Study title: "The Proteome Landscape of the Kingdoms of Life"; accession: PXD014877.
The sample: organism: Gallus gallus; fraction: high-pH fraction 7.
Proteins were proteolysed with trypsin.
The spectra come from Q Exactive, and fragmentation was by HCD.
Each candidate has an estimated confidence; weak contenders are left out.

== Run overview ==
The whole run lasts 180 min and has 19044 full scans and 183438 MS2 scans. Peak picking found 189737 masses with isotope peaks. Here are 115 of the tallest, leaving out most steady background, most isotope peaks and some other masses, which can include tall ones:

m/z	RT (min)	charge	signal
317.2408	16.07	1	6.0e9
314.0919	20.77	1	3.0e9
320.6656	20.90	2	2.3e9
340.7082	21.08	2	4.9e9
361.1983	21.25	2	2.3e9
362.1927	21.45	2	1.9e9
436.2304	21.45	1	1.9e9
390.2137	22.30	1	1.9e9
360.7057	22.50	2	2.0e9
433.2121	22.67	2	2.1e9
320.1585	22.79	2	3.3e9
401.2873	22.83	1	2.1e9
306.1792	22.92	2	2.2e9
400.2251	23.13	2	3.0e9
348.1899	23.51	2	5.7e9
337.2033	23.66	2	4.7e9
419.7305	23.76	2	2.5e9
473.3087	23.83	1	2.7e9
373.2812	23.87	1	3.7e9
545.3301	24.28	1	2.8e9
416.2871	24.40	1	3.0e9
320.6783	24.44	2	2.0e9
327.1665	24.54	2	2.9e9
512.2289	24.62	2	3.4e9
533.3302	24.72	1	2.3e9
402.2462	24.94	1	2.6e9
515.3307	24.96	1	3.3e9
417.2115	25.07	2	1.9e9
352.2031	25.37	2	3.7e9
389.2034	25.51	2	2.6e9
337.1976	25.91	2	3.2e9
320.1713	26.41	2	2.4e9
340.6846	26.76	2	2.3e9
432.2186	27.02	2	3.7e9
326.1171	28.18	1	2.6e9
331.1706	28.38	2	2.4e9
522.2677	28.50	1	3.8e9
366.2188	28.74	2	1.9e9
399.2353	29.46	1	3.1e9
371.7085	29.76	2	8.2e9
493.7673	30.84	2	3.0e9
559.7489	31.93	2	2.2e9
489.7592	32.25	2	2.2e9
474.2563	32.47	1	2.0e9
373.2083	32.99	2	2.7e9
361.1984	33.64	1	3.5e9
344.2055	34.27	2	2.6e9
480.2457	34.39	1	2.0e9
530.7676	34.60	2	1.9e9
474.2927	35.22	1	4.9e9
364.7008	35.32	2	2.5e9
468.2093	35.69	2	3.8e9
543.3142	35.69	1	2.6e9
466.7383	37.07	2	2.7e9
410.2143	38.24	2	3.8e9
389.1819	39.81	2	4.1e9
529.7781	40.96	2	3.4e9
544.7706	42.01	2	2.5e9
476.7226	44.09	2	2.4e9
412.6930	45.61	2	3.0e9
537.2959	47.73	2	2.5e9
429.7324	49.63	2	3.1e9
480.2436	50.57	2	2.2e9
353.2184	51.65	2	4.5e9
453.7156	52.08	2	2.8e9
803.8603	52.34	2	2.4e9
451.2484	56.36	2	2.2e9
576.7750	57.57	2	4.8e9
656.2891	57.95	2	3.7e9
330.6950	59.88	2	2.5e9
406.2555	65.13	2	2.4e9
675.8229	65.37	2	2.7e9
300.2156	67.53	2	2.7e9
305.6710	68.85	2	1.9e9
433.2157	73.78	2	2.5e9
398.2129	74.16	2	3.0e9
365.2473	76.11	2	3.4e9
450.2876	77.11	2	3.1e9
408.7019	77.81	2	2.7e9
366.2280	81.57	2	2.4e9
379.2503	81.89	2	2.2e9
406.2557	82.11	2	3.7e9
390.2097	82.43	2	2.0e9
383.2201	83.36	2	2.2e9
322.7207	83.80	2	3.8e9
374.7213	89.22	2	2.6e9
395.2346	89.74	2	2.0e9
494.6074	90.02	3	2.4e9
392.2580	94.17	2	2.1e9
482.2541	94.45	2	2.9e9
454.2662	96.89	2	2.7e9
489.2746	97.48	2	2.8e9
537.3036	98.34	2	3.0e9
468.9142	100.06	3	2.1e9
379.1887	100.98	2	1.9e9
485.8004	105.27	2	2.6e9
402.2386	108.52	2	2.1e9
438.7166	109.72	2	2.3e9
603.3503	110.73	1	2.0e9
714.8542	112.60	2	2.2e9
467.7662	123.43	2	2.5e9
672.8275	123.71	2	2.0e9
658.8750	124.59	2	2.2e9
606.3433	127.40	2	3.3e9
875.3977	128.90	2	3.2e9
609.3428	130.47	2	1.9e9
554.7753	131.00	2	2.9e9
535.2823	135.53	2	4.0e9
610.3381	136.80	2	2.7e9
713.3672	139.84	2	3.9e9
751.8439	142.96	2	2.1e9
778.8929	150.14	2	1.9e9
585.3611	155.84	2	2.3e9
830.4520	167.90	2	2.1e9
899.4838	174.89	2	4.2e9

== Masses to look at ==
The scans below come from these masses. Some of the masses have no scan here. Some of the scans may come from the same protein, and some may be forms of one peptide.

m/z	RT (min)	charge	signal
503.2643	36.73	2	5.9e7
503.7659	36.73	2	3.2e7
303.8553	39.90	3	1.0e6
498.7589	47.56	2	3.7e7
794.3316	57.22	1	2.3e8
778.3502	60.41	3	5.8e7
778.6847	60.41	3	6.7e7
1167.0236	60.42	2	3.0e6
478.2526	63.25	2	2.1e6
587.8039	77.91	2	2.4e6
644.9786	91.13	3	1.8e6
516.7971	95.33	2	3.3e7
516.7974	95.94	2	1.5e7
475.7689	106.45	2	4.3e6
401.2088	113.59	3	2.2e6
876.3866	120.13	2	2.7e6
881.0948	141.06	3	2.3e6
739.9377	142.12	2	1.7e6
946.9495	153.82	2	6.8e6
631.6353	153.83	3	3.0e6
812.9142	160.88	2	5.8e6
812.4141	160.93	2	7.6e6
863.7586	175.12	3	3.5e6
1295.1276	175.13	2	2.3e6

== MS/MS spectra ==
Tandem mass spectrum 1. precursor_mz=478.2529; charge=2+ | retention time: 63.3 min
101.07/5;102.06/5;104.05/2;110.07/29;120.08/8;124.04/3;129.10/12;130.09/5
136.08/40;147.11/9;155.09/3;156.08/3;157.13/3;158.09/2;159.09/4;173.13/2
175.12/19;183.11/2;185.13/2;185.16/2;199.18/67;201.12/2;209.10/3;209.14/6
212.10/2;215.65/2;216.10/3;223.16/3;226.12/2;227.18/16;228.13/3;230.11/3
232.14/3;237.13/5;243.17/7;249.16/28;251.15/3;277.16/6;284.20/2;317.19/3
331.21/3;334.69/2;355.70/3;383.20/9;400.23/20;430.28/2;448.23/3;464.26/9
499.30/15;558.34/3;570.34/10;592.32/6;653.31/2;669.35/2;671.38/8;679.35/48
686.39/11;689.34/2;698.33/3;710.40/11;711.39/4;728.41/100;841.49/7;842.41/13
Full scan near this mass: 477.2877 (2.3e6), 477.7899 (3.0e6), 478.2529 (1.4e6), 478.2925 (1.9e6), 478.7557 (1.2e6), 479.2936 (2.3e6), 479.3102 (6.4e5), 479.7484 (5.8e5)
Candidates, best first:
1. LYSQFAAR, probability 99%
Protein: SKI2 subunit of superkiller complex (SKIV2L, A0A8V0ZZI7)
Explained peaks: immonium Q 101.07, immonium F 120.08, immonium Y 136.08, y1-NH3 158.09, y1 175.12, a2 249.16, b2 277.16, y3 317.19, y4 464.26, y5 592.32, y6 679.35, y7 842.41

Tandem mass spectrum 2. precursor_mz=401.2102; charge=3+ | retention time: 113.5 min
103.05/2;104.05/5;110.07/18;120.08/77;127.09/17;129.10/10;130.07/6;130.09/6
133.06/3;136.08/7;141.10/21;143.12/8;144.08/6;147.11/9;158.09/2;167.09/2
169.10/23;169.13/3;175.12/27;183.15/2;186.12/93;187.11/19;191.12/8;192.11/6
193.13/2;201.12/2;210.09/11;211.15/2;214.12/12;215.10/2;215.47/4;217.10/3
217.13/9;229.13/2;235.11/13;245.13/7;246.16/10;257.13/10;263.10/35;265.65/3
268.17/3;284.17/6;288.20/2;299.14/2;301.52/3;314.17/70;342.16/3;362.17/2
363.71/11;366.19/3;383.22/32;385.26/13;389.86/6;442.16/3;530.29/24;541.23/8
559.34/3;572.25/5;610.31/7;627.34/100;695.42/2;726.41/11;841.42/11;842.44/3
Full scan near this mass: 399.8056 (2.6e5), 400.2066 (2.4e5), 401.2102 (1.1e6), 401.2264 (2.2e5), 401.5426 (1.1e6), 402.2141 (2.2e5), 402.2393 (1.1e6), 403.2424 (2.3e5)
Candidates, best first:
1. NVFDVPFHAR, probability 99%
Protein: Milk fat globule EGF and factor V/VIII domain containing (MFGE8, E1C0K5)
Explained peaks: immonium H 110.07, immonium F 120.08, y1-NH3 158.09, y1 175.12, a2 186.12, internal DV-CO 187.11, y3++ 192.11, b2 214.12, internal DV 215.10, internal PF-CO 217.13, internal FD-CO 235.11, internal PF 245.13, y2 246.16, internal FD 263.10, y4++ 265.65, y5++ 314.17, y6++ 363.71, y3-NH3 366.19, y3 383.22, y4 530.29, y5-NH3 610.31, y5 627.34, y6 726.41, y7 841.42

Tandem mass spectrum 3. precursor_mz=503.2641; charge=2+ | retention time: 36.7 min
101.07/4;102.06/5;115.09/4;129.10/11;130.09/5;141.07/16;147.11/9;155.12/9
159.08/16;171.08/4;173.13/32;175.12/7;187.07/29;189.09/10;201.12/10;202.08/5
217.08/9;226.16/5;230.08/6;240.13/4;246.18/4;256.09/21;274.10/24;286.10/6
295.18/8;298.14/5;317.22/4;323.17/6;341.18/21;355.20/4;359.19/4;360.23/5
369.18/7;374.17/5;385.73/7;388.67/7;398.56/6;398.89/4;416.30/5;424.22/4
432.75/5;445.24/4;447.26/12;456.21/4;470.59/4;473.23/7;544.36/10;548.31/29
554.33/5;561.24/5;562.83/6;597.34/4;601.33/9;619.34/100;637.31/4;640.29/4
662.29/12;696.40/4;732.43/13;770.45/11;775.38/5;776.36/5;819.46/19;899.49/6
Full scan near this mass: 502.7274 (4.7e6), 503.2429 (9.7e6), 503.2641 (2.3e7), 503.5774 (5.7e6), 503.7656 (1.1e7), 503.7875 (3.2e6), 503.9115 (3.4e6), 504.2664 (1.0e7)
Candidates, best first:
1. ADSIATSNVK, probability 99%
Protein: Nuclear cap-binding protein subunit 3 (NCBP3, Q5ZM19)
Explained peaks: y1-H2O 129.10, y1-NH3 130.09, y1 147.11, a2 159.08, internal TS-H2O 171.08, internal SI-CO 173.13, b2 187.07, internal TS 189.09, internal SI 201.12, internal SN 202.08, y2 246.18, b3-H2O 256.09, b3 274.10, y3 360.23, b4-H2O 369.18, internal ATSN 374.17, y4 447.26, y5 548.31, y6-H2O 601.33, y6 619.34, y7 732.43, y8 819.46

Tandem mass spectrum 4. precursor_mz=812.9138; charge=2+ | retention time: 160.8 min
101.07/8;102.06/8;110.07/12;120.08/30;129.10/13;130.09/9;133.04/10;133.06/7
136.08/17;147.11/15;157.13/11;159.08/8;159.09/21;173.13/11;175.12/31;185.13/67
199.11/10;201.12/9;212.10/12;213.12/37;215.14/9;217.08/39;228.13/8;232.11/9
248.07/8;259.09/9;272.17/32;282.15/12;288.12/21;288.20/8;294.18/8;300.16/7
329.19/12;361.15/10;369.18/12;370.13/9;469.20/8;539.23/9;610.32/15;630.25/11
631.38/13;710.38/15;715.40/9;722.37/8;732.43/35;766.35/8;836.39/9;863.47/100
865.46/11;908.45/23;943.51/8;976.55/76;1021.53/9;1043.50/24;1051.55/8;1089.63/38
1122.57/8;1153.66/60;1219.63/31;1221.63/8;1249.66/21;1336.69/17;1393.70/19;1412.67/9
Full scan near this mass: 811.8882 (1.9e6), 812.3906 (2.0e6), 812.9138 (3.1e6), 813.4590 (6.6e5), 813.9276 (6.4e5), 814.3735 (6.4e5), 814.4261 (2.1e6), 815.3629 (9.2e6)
Candidates, best first:
1. TDASC[Carbamidomethyl]LIMTTEILR isolated at M+1, probability 90%
Protein: SKI2 subunit of superkiller complex (SKIV2L, A0A8V0ZZI7)
Explained peaks: immonium E 102.06, immonium C(cam) 133.04, y1 175.12, b2 217.08, b3 288.12, y2 288.20, internal SC[Carbamidomethyl]L 361.15, y5 631.38, y6-NH3 715.40, y6 732.43, y7 863.47, y8 976.55, y9 1089.63, y10 1249.66, y11 1336.69

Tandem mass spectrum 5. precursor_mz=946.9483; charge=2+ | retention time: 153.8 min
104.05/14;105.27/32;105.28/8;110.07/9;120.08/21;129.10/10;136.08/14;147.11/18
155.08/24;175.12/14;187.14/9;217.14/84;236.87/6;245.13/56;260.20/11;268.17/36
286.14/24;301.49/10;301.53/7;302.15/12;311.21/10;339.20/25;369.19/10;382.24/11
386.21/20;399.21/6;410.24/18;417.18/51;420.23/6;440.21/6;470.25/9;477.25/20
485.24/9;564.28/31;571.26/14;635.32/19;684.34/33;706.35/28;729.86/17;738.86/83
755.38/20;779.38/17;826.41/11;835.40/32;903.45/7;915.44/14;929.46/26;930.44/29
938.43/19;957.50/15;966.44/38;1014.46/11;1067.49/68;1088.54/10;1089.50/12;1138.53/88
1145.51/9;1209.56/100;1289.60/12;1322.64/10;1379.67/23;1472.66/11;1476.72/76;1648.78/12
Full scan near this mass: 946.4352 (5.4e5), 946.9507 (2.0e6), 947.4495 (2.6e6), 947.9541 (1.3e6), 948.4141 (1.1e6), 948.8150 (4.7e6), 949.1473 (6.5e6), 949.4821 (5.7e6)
Candidates, best first:
1. MLGDPGLAATMEAASGC[Carbamidomethyl]IK, probability 99%
Protein: SKI2 subunit of superkiller complex (SKIV2L, A0A8V0ZZI7)
Explained peaks: immonium M 104.05, y1-H2O 129.10, y1 147.11, internal PG 155.08, a2 217.14, b2 245.13, y2 260.20, internal PGL 268.17, b3 302.15, internal PGLA 339.20, internal PGLAA 410.24, b4 417.18, y3 420.23, y4 477.25, y5 564.28, b6 571.26, y6 635.32, b7 684.34, y7 706.35, y15-H2O++ 729.86, y15++ 738.86, b8 755.38, b9 826.41, y8 835.40, parent-NH3++ 938.43, y9 966.44, y10 1067.49, y11 1138.53, y12 1209.56, y13 1322.64, y14 1379.67, y15 1476.72, y17 1648.78

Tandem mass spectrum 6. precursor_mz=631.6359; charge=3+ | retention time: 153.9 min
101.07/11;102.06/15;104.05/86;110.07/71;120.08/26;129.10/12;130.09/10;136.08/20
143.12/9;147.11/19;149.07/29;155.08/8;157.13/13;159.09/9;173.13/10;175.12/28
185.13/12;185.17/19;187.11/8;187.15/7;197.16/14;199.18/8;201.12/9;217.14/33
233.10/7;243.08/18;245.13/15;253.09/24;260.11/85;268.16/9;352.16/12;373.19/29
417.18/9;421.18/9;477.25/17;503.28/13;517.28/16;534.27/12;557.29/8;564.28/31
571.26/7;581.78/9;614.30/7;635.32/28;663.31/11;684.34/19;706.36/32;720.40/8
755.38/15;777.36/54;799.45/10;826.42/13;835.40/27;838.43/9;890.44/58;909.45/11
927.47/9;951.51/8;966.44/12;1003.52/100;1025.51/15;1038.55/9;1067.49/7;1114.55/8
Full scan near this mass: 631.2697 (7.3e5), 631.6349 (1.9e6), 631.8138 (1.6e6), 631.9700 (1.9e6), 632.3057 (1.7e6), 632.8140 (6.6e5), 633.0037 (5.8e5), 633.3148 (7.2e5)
Same neutral mass as scan 5, in a different charge state and at about the same time. Recurring here: scan 5's y1, y4, y5, y6, y7, y8, y9 and y10.
Candidates, best first:
1. MLGDPGLAATMEAASGC[Carbamidomethyl]IK, probability 99%
Protein: SKI2 subunit of superkiller complex (SKIV2L, A0A8V0ZZI7)
Explained peaks: immonium E 102.06, immonium M 104.05, y1-H2O 129.10, y1-NH3 130.09, y1 147.11, a2 217.14, b2 245.13, internal PGL 268.16, b4 417.18, y4 477.25, y5 564.28, b6 571.26, y6 635.32, b7 684.34, y7 706.36, b8 755.38, b9 826.42, y8 835.40, b10-H2O 909.45, b10 927.47, y9 966.44, y10 1067.49
Further peaks fit a co-eluting peptide: MQLLNELMDR (2+, m/z 631.81): y1 175.12, b2 260.11, b3 373.19, y3 421.18, y4 534.27, y5 663.31, y6 777.36, y7 890.44, y8 1003.52

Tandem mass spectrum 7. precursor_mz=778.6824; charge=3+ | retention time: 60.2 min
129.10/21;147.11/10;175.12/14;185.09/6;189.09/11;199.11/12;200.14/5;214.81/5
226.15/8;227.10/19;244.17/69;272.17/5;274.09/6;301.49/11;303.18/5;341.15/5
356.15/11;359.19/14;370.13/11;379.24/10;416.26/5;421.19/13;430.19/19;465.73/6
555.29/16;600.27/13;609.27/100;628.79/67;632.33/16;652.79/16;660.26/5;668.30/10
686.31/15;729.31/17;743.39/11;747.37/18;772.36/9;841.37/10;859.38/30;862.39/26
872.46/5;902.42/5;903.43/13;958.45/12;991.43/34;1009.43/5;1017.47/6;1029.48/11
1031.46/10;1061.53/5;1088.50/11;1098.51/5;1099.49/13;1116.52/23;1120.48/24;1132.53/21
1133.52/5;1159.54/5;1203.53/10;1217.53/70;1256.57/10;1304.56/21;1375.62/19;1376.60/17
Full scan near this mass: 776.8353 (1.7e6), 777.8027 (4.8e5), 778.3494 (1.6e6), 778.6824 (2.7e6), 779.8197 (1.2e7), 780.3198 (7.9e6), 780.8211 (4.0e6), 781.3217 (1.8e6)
Candidates, best first:
1. TSDKPENSVASPEEDDSELQR isolated at M+1, probability 99%
Protein: Nuclear cap-binding protein subunit 3 (NCBP3, Q5ZM19)
Explained peaks: y1 175.12, internal SP 185.09, b2 189.09, internal PE-CO 199.11, internal KP 226.15, internal PE 227.10, y2 303.18, internal PEN 341.15, internal PEE 356.15, y3 416.26, b8-H2O++ 421.19, b8++ 430.19, y10-H2O++ 600.27, y10++ 609.27, y5 632.33, y11++ 652.79, y6 747.37, b7 772.36, b8-H2O 841.37, b8 859.38, y7 862.39, b9 958.45, y8 991.43, b10 1029.48, b11-H2O 1098.51, b11-NH3 1099.49, b11 1116.52, y9 1120.48, y10 1217.53, y11 1304.56

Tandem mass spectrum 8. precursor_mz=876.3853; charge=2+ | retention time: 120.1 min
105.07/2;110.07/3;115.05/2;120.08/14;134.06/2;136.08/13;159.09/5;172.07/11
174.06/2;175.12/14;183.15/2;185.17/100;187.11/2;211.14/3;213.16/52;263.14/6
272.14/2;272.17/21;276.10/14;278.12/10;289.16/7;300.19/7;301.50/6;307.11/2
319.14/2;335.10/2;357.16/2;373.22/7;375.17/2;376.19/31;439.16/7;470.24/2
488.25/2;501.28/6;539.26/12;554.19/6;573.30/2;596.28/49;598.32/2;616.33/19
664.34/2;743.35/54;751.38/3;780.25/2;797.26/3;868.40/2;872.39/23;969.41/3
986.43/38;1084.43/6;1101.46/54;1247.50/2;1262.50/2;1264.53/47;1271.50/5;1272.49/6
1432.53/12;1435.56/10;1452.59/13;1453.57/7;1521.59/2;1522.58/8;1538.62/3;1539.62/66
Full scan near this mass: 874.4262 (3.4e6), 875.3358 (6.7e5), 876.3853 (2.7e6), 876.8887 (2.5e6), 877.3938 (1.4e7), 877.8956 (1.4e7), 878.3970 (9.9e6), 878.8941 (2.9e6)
Candidates, best first: unassigned

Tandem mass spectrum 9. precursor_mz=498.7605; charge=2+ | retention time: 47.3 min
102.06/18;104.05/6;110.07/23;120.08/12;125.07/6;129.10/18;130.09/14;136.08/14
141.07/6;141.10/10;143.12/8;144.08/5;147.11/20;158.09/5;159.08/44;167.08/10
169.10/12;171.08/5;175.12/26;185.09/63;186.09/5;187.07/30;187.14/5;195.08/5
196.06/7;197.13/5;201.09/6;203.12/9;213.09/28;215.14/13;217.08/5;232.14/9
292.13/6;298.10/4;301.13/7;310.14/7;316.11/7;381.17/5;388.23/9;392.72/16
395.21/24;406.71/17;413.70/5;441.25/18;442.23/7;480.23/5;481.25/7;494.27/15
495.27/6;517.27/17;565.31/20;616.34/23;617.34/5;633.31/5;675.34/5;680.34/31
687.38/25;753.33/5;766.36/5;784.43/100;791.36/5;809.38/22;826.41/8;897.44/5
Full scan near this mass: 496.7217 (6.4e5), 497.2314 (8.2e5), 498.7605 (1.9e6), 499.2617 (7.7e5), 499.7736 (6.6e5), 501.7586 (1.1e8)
Candidates, best first:
1. DPPAVEAAAR, probability 99%
Protein: SKI2 subunit of superkiller complex (SKIV2L, A0A8V0ZZI7)
Explained peaks: immonium E 102.06, internal PA-CO 141.10, y1-NH3 158.09, internal PA 169.10, y1 175.12, a2 185.09, b2-H2O 195.08, internal EA 201.09, b2 213.09, b3-H2O 292.13, b3 310.14, b4 381.17, y4 388.23, y8++ 392.72, y9++ 441.25, y5 517.27, y6 616.34, y7 687.38, y8 784.43

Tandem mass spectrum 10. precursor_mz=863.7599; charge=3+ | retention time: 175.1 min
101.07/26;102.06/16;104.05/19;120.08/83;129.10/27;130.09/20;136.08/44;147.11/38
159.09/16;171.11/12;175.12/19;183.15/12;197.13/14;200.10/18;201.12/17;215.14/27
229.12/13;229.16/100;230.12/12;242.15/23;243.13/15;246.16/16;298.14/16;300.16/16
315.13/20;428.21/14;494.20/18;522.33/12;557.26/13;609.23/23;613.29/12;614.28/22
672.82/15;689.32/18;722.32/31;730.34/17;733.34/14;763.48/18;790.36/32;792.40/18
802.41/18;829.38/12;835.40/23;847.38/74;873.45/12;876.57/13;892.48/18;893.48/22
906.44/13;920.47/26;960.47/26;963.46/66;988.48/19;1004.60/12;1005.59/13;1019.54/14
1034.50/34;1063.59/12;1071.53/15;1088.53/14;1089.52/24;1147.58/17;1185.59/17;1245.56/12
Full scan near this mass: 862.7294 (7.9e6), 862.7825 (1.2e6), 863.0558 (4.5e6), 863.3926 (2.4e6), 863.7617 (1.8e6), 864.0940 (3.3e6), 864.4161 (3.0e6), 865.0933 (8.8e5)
Candidates, best first:
1. GGAPSLC[Carbamidomethyl]SVLGALDSLELGGAEEEQK isolated at M+2, probability 90%
Protein: SKI2 subunit of superkiller complex (SKIV2L, A0A8V0ZZI7)
Explained peaks: immonium Q 101.07, immonium E 102.06, y1-H2O 129.10, y1-NH3 130.09, y1 147.11, y6 733.34, y7 790.36, b9 829.38, y8 847.38, y18-H2O++ 920.47, y9 960.47, y10 1089.52

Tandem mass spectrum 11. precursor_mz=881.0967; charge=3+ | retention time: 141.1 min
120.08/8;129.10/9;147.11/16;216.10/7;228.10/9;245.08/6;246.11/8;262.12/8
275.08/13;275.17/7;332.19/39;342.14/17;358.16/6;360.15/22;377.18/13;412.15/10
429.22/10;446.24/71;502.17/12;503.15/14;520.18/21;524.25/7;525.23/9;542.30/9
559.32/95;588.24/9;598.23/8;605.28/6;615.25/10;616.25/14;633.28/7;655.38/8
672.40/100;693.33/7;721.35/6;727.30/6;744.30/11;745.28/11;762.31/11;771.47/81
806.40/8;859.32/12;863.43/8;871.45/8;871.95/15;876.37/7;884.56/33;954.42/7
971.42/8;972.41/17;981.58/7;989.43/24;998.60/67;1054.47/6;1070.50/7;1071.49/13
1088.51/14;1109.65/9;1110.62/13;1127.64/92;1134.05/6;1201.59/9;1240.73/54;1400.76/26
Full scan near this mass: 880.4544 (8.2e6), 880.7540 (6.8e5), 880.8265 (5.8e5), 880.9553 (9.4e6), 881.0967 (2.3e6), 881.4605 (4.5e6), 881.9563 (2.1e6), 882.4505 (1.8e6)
Candidates, best first:
1. FNIDGSAERPLPPPDVDYPLDGEK, probability 45%
Protein: Actin-related protein 10 (ACTR10, F1NG10), if the peptide is right
Explained peaks: immonium F 120.08, y1-H2O 129.10, y1 147.11, b2 262.12, y13++ 721.35, b10-NH3 1070.50, y21++ 1134.05
Further peaks fit a co-eluting peptide: SGTNC[Carbamidomethyl]LENLVILNGQK (2+, m/z 880.45): y2 275.17, y3 332.19, b4 360.15, y4 446.24, b5 520.18, y5 559.32, y6 672.40, b7 762.31, y7 771.47, y8 884.56, b9 989.43, y9 998.60, b10 1088.51, y10 1127.64, b11 1201.59, y11 1240.73, y12 1400.76

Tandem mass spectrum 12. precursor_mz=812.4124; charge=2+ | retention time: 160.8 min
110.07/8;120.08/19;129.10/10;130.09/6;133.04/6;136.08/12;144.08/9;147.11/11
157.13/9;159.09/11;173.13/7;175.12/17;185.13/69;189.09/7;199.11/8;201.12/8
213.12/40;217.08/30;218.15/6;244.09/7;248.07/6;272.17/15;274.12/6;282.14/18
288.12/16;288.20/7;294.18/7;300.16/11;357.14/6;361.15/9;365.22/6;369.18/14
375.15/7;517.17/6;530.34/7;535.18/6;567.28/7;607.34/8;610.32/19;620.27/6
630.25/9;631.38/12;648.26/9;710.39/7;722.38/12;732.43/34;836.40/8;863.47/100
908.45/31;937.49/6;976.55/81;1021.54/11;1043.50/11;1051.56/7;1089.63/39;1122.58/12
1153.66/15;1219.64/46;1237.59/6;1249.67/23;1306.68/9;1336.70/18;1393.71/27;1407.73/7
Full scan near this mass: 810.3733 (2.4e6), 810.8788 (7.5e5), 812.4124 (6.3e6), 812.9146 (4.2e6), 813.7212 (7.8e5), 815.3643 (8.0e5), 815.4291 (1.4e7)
Candidates, best first:
1. TDASC[Carbamidomethyl]LIMTTEILR, probability 90%
Protein: SKI2 subunit of superkiller complex (SKIV2L, A0A8V0ZZI7)
Explained peaks: immonium C(cam) 133.04, y1 175.12, a2 189.09, b2 217.08, internal SC[Carbamidomethyl] 248.07, internal C[Carbamidomethyl]L 274.12, b3 288.12, y2 288.20, b4-H2O 357.14, internal SC[Carbamidomethyl]L 361.15, b4 375.15, b5-H2O 517.17, b5 535.18, a6 620.27, b6-H2O 630.25, y5 631.38, b6 648.26, y6 732.43, y7 863.47, y8 976.55, y9 1089.63, y10 1249.67, y11 1336.70, y12 1407.73

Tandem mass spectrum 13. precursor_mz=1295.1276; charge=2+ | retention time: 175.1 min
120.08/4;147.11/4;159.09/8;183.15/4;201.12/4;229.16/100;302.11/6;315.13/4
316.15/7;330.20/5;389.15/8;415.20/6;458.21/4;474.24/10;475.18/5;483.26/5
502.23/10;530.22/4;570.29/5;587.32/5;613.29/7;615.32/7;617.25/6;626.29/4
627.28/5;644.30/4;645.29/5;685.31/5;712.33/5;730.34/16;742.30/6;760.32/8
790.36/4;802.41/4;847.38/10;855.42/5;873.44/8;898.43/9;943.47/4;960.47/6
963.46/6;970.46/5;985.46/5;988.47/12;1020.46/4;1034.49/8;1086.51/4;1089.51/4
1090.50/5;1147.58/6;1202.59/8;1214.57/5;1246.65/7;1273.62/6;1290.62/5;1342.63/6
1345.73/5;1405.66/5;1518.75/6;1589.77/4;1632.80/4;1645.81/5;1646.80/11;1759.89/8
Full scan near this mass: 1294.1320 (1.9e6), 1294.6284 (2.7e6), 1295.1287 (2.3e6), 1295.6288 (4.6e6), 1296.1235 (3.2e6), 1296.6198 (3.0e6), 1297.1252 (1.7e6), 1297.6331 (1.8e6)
Candidates, best first:
1. GGAPSLC[Carbamidomethyl]SVLGALDSLELGGAEEEQK isolated at M+2, probability 90%
Protein: SKI2 subunit of superkiller complex (SKIV2L, A0A8V0ZZI7)
Explained peaks: y1 147.11, b6 483.26, y5-H2O 644.30, y7 790.36, y8 847.38, y9 960.47, y10 1089.51, y11 1202.59, y16 1645.81, y16 isotope 1646.80

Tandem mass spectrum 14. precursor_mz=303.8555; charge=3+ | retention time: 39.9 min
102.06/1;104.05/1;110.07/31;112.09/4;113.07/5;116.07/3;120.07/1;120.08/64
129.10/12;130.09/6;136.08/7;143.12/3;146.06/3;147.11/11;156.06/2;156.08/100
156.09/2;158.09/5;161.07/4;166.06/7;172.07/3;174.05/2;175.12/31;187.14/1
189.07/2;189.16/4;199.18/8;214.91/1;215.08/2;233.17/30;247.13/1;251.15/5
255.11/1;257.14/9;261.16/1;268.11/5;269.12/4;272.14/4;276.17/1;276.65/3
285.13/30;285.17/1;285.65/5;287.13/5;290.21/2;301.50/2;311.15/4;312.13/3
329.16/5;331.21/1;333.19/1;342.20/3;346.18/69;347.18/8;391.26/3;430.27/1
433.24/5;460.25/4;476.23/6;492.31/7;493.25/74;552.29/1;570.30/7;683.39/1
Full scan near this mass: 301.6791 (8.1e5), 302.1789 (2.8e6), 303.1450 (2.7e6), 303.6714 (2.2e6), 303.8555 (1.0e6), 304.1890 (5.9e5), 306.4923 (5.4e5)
Candidates, best first:
1. ILLGH[Carbamidomethyl]ATK, probability 40%
Protein: Histone-lysine N-methyltransferase EHMT2 (EHMT2, Q96KQ7, Homo sapiens), if the peptide is right
Explained peaks: immonium H 110.07, y2-NH3++ 116.07, y1-H2O 129.10, y1-NH3 130.09, y1 147.11, a2 199.18, y4++ 257.14, y5-H2O++ 276.65, y5++ 285.65, y6-H2O++ 333.19, y6++ 342.20, y5-H2O 552.29, y5 570.30, y6 683.39

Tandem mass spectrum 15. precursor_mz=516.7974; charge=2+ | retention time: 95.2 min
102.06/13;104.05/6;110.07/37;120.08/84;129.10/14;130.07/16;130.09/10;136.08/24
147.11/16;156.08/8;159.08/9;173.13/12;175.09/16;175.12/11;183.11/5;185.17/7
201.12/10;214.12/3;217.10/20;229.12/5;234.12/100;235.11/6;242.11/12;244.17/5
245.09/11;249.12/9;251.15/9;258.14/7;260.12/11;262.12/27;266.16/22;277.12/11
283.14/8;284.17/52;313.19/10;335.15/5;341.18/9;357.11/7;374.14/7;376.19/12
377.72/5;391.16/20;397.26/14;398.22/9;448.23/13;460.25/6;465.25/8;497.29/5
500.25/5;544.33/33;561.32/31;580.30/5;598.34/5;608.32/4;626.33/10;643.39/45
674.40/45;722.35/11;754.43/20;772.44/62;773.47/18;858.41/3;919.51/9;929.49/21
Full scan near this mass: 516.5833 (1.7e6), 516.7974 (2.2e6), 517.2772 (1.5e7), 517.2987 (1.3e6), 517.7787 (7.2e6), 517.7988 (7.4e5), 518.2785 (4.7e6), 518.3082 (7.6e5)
Candidates, best first:
1. TGTVIILC[Carbamidomethyl]R, probability 99%
Protein: SKI2 subunit of superkiller complex (SKIV2L, A0A8V0ZZI7)
Explained peaks: b2 159.08, y1 175.12, b3-H2O 242.11, b3 260.12, y2 335.15, b4-H2O 341.18, y3 448.23, y4 561.32, y5 674.40, y6 773.47

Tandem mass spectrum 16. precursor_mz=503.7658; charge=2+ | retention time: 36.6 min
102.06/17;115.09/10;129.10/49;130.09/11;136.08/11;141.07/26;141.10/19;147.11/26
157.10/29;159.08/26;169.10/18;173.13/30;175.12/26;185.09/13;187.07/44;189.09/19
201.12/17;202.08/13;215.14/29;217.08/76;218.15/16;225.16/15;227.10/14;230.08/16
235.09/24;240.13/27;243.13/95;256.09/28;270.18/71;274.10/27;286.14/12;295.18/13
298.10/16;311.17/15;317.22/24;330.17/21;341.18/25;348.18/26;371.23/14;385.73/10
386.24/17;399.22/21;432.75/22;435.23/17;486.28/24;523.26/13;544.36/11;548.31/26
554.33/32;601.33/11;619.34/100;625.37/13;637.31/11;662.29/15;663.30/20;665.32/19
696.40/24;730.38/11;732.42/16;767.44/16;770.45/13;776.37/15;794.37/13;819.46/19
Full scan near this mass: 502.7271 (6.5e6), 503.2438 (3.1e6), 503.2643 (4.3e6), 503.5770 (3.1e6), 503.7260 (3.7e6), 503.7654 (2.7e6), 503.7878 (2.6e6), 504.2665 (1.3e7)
Candidates, best first:
1. ADSIATSNVK isolated at M+1, probability 99%
Protein: Nuclear cap-binding protein subunit 3 (NCBP3, Q5ZM19)
Explained peaks: y1-H2O 129.10, y1-NH3 130.09, y1 147.11, a2 159.08, b2 187.07, b3-H2O 256.09, b3 274.10, y5 548.31, y6-H2O 601.33, y6 619.34, y7 732.42, y8 819.46

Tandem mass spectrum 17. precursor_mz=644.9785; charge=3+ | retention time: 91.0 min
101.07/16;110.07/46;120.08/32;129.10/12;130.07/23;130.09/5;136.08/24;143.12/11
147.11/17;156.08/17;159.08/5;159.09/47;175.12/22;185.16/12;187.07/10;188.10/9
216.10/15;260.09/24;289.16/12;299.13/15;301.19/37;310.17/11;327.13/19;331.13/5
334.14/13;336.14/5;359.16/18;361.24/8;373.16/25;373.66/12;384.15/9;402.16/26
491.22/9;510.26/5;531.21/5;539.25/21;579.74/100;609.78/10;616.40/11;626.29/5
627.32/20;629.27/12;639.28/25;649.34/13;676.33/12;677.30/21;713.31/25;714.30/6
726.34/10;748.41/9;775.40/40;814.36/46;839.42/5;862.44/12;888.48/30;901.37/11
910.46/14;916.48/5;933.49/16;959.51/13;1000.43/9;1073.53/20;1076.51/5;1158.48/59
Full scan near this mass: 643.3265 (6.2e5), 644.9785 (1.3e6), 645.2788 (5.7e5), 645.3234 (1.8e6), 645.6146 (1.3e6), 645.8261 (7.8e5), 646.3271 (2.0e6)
Candidates, best first:
1. LNNHGIVNAWTSSNYDK, probability 99%
Protein: Milk fat globule EGF and factor V/VIII domain containing (MFGE8, E1C0K5)
Explained peaks: immonium H 110.07, y1-H2O 129.10, y1-NH3 130.09, immonium Y 136.08, y1 147.11, immonium W 159.09, y4 539.25, b6 649.34, y6 713.31, b7 748.41, y7 814.36, b8 862.44, b9-NH3 916.48, b9 933.49, y8 1000.43

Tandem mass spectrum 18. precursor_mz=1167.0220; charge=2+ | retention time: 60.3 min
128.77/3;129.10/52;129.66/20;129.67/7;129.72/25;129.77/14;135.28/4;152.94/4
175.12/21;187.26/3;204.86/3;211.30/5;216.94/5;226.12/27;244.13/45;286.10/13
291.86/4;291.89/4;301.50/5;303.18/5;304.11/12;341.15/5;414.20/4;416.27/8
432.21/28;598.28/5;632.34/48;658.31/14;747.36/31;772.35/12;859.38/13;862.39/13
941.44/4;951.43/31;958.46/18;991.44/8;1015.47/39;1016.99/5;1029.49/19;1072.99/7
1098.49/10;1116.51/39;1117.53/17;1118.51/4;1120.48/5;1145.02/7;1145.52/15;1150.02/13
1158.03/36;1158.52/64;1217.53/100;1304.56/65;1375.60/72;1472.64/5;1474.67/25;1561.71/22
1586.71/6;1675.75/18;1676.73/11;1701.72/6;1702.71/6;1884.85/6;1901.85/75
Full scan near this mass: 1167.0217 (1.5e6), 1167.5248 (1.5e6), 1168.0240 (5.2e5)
Candidates, best first:
1. TSDKPENSVASPEEDDSELQR, probability 99%
Protein: Nuclear cap-binding protein subunit 3 (NCBP3, Q5ZM19)
Explained peaks: y1 175.12, internal DK 244.13, b3-H2O 286.10, y2 303.18, b3 304.11, internal PEN 341.15, b4-H2O 414.20, y3 416.27, b4 432.21, b12-H2O++ 598.28, y5 632.34, b6 658.31, y6 747.36, b7 772.35, b8 859.38, y7 862.39, y17++ 951.43, b9 958.46, y8 991.44, y18++ 1015.47, b10 1029.49, y19++ 1072.99, b11-H2O 1098.49, b11 1116.51, y9 1120.48, parent-H2O++ 1158.03, parent-NH3++ 1158.52, y10 1217.53, y11 1304.56, y12 1375.60, y13 1474.67, y14 1561.71, b15 1586.71, y15 1675.75, b16 1701.72, b16 isotope 1702.71, y17 1901.85

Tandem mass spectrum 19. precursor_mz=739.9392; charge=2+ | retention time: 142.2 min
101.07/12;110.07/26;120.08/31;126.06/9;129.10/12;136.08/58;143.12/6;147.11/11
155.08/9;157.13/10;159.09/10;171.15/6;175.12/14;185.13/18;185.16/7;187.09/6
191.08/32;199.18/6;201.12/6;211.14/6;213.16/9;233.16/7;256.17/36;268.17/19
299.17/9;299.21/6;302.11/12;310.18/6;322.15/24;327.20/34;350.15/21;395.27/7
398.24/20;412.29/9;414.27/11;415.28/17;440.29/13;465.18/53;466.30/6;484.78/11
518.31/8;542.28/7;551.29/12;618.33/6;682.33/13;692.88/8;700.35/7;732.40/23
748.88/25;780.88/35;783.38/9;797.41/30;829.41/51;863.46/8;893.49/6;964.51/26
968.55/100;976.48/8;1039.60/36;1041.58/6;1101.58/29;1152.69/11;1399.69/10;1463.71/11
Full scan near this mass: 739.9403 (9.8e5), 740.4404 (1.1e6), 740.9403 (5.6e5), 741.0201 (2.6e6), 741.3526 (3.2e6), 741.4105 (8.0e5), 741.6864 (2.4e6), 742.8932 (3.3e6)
Candidates, best first:
1. ALAALAPLQEGAVVR, probability 90%
Protein: SKI2 subunit of superkiller complex (SKIV2L, A0A8V0ZZI7)
Explained peaks: immonium Q 101.07, a2 157.13, y1 175.12, b2 185.13, b3 256.17, a4 299.21, b4 327.20, internal LAPL 395.27, a5 412.29, b5 440.29, y9++ 484.78, y9 968.55, y10 1039.60, y11 1152.69

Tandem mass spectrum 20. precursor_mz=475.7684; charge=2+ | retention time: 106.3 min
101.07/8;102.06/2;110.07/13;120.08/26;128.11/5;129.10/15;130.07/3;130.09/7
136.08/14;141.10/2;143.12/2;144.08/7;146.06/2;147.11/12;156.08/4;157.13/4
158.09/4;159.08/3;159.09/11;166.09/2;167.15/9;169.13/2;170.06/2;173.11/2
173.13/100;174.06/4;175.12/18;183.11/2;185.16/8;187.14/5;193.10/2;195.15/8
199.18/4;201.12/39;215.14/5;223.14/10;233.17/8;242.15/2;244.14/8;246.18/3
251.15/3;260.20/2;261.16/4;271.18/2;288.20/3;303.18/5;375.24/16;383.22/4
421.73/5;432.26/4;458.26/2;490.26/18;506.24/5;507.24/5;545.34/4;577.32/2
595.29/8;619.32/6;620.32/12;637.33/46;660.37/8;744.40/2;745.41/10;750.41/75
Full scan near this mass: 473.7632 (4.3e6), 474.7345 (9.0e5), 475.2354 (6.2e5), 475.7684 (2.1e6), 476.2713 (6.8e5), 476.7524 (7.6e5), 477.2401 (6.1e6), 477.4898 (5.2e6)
Candidates, best first:
1. TVIFDSIR, probability 95%
Protein: SKI2 subunit of superkiller complex (SKIV2L, A0A8V0ZZI7)
Explained peaks: immonium F 120.08, y1-NH3 158.09, a2 173.13, y1 175.12, b2-H2O 183.11, b2 201.12, internal IF-CO 233.17, internal IF 261.16, y2-NH3 271.18, y2 288.20, y3 375.24, y4 490.26, y5-H2O 619.32, y5 637.33, y6 750.41

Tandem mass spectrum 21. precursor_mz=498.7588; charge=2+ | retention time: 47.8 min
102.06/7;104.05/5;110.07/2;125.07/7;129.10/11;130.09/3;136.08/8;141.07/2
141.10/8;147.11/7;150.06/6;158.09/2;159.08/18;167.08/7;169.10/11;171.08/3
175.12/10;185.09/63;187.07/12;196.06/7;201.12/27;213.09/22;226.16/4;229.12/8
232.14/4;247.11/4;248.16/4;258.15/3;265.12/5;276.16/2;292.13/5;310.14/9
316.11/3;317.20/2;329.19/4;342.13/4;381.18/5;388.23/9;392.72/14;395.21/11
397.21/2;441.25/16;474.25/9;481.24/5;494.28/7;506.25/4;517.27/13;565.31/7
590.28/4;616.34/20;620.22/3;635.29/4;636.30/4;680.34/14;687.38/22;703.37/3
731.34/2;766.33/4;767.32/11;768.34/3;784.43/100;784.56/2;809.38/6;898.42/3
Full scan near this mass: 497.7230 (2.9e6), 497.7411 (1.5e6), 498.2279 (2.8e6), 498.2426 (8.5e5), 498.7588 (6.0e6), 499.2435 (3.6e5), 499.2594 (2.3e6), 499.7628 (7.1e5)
Same precursor as scan 9. The peaks in common include scan 9's y1, y4, y5, y6, y7, y8, y8++ and y9++.
Candidates, best first:
1. DPPAVEAAAR, probability 99%
Protein: SKI2 subunit of superkiller complex (SKIV2L, A0A8V0ZZI7)
Explained peaks: immonium E 102.06, internal PA-CO 141.10, y1-NH3 158.09, internal PA 169.10, y1 175.12, a2 185.09, internal VE-CO 201.12, b2 213.09, internal VE 229.12, b3-H2O 292.13, b3 310.14, y3 317.20, b4 381.18, y4 388.23, y8++ 392.72, internal PAVE 397.21, y9++ 441.25, y5 517.27, y6 616.34, y7 687.38, y8 784.43

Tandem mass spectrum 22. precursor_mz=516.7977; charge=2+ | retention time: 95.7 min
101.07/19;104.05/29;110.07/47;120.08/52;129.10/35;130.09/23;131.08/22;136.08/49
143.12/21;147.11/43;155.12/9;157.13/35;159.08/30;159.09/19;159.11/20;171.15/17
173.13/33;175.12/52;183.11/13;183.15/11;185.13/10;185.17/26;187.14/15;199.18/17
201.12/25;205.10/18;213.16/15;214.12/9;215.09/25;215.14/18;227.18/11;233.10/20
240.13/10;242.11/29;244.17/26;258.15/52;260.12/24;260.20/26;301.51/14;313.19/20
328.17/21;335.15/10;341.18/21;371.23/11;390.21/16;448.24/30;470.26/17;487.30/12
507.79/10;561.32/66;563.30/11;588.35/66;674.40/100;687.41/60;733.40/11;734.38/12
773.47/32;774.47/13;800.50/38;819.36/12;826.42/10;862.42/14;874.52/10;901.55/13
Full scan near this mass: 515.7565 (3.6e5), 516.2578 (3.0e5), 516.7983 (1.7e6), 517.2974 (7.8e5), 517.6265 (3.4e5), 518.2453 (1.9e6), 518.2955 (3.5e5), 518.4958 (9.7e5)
Same precursor as scan 15. The peaks in common include that scan's b2, b3, y1, y2, y3, y4, y5 and y6.
Candidates, best first:
1. TGTVIILC[Carbamidomethyl]R, probability 99%
Protein: SKI2 subunit of superkiller complex (SKIV2L, A0A8V0ZZI7)
Explained peaks: a2 131.08, b2 159.08, y1 175.12, internal GTV-H2O 240.13, b3-H2O 242.11, internal GTV 258.15, b3 260.12, y2 335.15, b4-H2O 341.18, internal GTVI 371.23, y3 448.24, parent-H2O++ 507.79, y4 561.32, y5 674.40, y6 773.47, y7 874.52

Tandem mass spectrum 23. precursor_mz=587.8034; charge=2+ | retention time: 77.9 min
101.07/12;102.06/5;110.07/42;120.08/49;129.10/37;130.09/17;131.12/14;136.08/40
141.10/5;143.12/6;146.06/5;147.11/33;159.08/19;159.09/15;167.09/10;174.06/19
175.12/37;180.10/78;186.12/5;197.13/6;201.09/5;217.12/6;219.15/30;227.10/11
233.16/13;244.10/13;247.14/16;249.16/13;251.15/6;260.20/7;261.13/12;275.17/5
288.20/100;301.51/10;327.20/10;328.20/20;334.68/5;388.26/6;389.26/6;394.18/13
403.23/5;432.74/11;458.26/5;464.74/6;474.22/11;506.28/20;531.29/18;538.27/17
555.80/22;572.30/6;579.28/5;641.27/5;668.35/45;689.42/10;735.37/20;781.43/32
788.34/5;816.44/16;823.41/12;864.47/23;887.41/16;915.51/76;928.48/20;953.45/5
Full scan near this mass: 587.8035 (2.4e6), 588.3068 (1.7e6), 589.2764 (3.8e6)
Candidates, best first:
1. VFM[Oxidation]LHQDLR, probability 99%
Protein: Histone-lysine N-methyltransferase EHMT2 (EHMT2, Q96KQ7, Homo sapiens)
Explained peaks: immonium Q 101.07, immonium H 110.07, immonium F 120.08, y1 175.12, a2 219.15, b2 247.14, y2 288.20, y5++ 334.68, b3 394.18, y3 403.23, y7-CH4SO++ 432.74, y7++ 464.74, y8-CH4SO++ 506.28, y4 531.29, y8++ 538.27, parent-CH4SO++ 555.80, y5 668.35, y6 781.43, b7-CH4SO 823.41, y7-CH4SO 864.47, b7 887.41, y7 928.48

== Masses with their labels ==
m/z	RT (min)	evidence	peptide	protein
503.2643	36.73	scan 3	ADSIATSNVK	NCBP3
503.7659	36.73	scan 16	ADSIATSNVK isolated at M+1	NCBP3
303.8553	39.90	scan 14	ILLGH[Carbamidomethyl]ATK (only a guess)	EHMT2, if the peptide is right
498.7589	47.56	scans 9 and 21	DPPAVEAAAR	SKIV2L
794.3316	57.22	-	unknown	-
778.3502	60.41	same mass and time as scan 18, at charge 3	TSDKPENSVASPEEDDSELQR	NCBP3
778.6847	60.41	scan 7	TSDKPENSVASPEEDDSELQR isolated at M+1	NCBP3
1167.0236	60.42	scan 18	TSDKPENSVASPEEDDSELQR	NCBP3
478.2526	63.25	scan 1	LYSQFAAR	SKIV2L
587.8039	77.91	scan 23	VFM[Oxidation]LHQDLR	EHMT2
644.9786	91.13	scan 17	LNNHGIVNAWTSSNYDK	MFGE8
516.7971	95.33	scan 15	TGTVIILC[Carbamidomethyl]R	SKIV2L
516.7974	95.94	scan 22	TGTVIILC[Carbamidomethyl]R	SKIV2L
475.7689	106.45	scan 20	TVIFDSIR	SKIV2L
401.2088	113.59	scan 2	NVFDVPFHAR	MFGE8
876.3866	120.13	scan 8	unknown	-
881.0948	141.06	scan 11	FNIDGSAERPLPPPDVDYPLDGEK (only a guess)	ACTR10, if the peptide is right
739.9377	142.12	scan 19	ALAALAPLQEGAVVR	SKIV2L
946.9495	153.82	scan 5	MLGDPGLAATMEAASGC[Carbamidomethyl]IK	SKIV2L
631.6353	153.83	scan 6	MLGDPGLAATMEAASGC[Carbamidomethyl]IK	SKIV2L
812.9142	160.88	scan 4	TDASC[Carbamidomethyl]LIMTTEILR isolated at M+1	SKIV2L
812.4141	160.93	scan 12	TDASC[Carbamidomethyl]LIMTTEILR	SKIV2L
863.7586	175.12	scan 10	GGAPSLC[Carbamidomethyl]SVLGALDSLELGGAEEEQK isolated at M+2	SKIV2L
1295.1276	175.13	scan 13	GGAPSLC[Carbamidomethyl]SVLGALDSLELGGAEEEQK isolated at M+2	SKIV2L

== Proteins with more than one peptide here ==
- Scans 1, 4, 5, 6, 9, 10, 12, 13, 15, 19, 20, 21 and 22: 8 peptides of SKI2 subunit of superkiller complex (SKIV2L, A0A8V0ZZI7). These scans cover residues 187-212, 382-395, 668-675, 705-713, 985-994, 1016-1023, 1177-1191 and 1209-1227 of its 1239 residues.
- Scans 2 and 17: 2 peptides of Milk fat globule EGF and factor V/VIII domain containing (MFGE8, E1C0K5). These scans cover residues 186-202 and 441-450 of its 474 residues.
- Scans 3, 7, 16 and 18: 2 peptides of Nuclear cap-binding protein subunit 3 (NCBP3, Q5ZM19). These scans cover residues 424-433 and 543-563 of its 604 residues.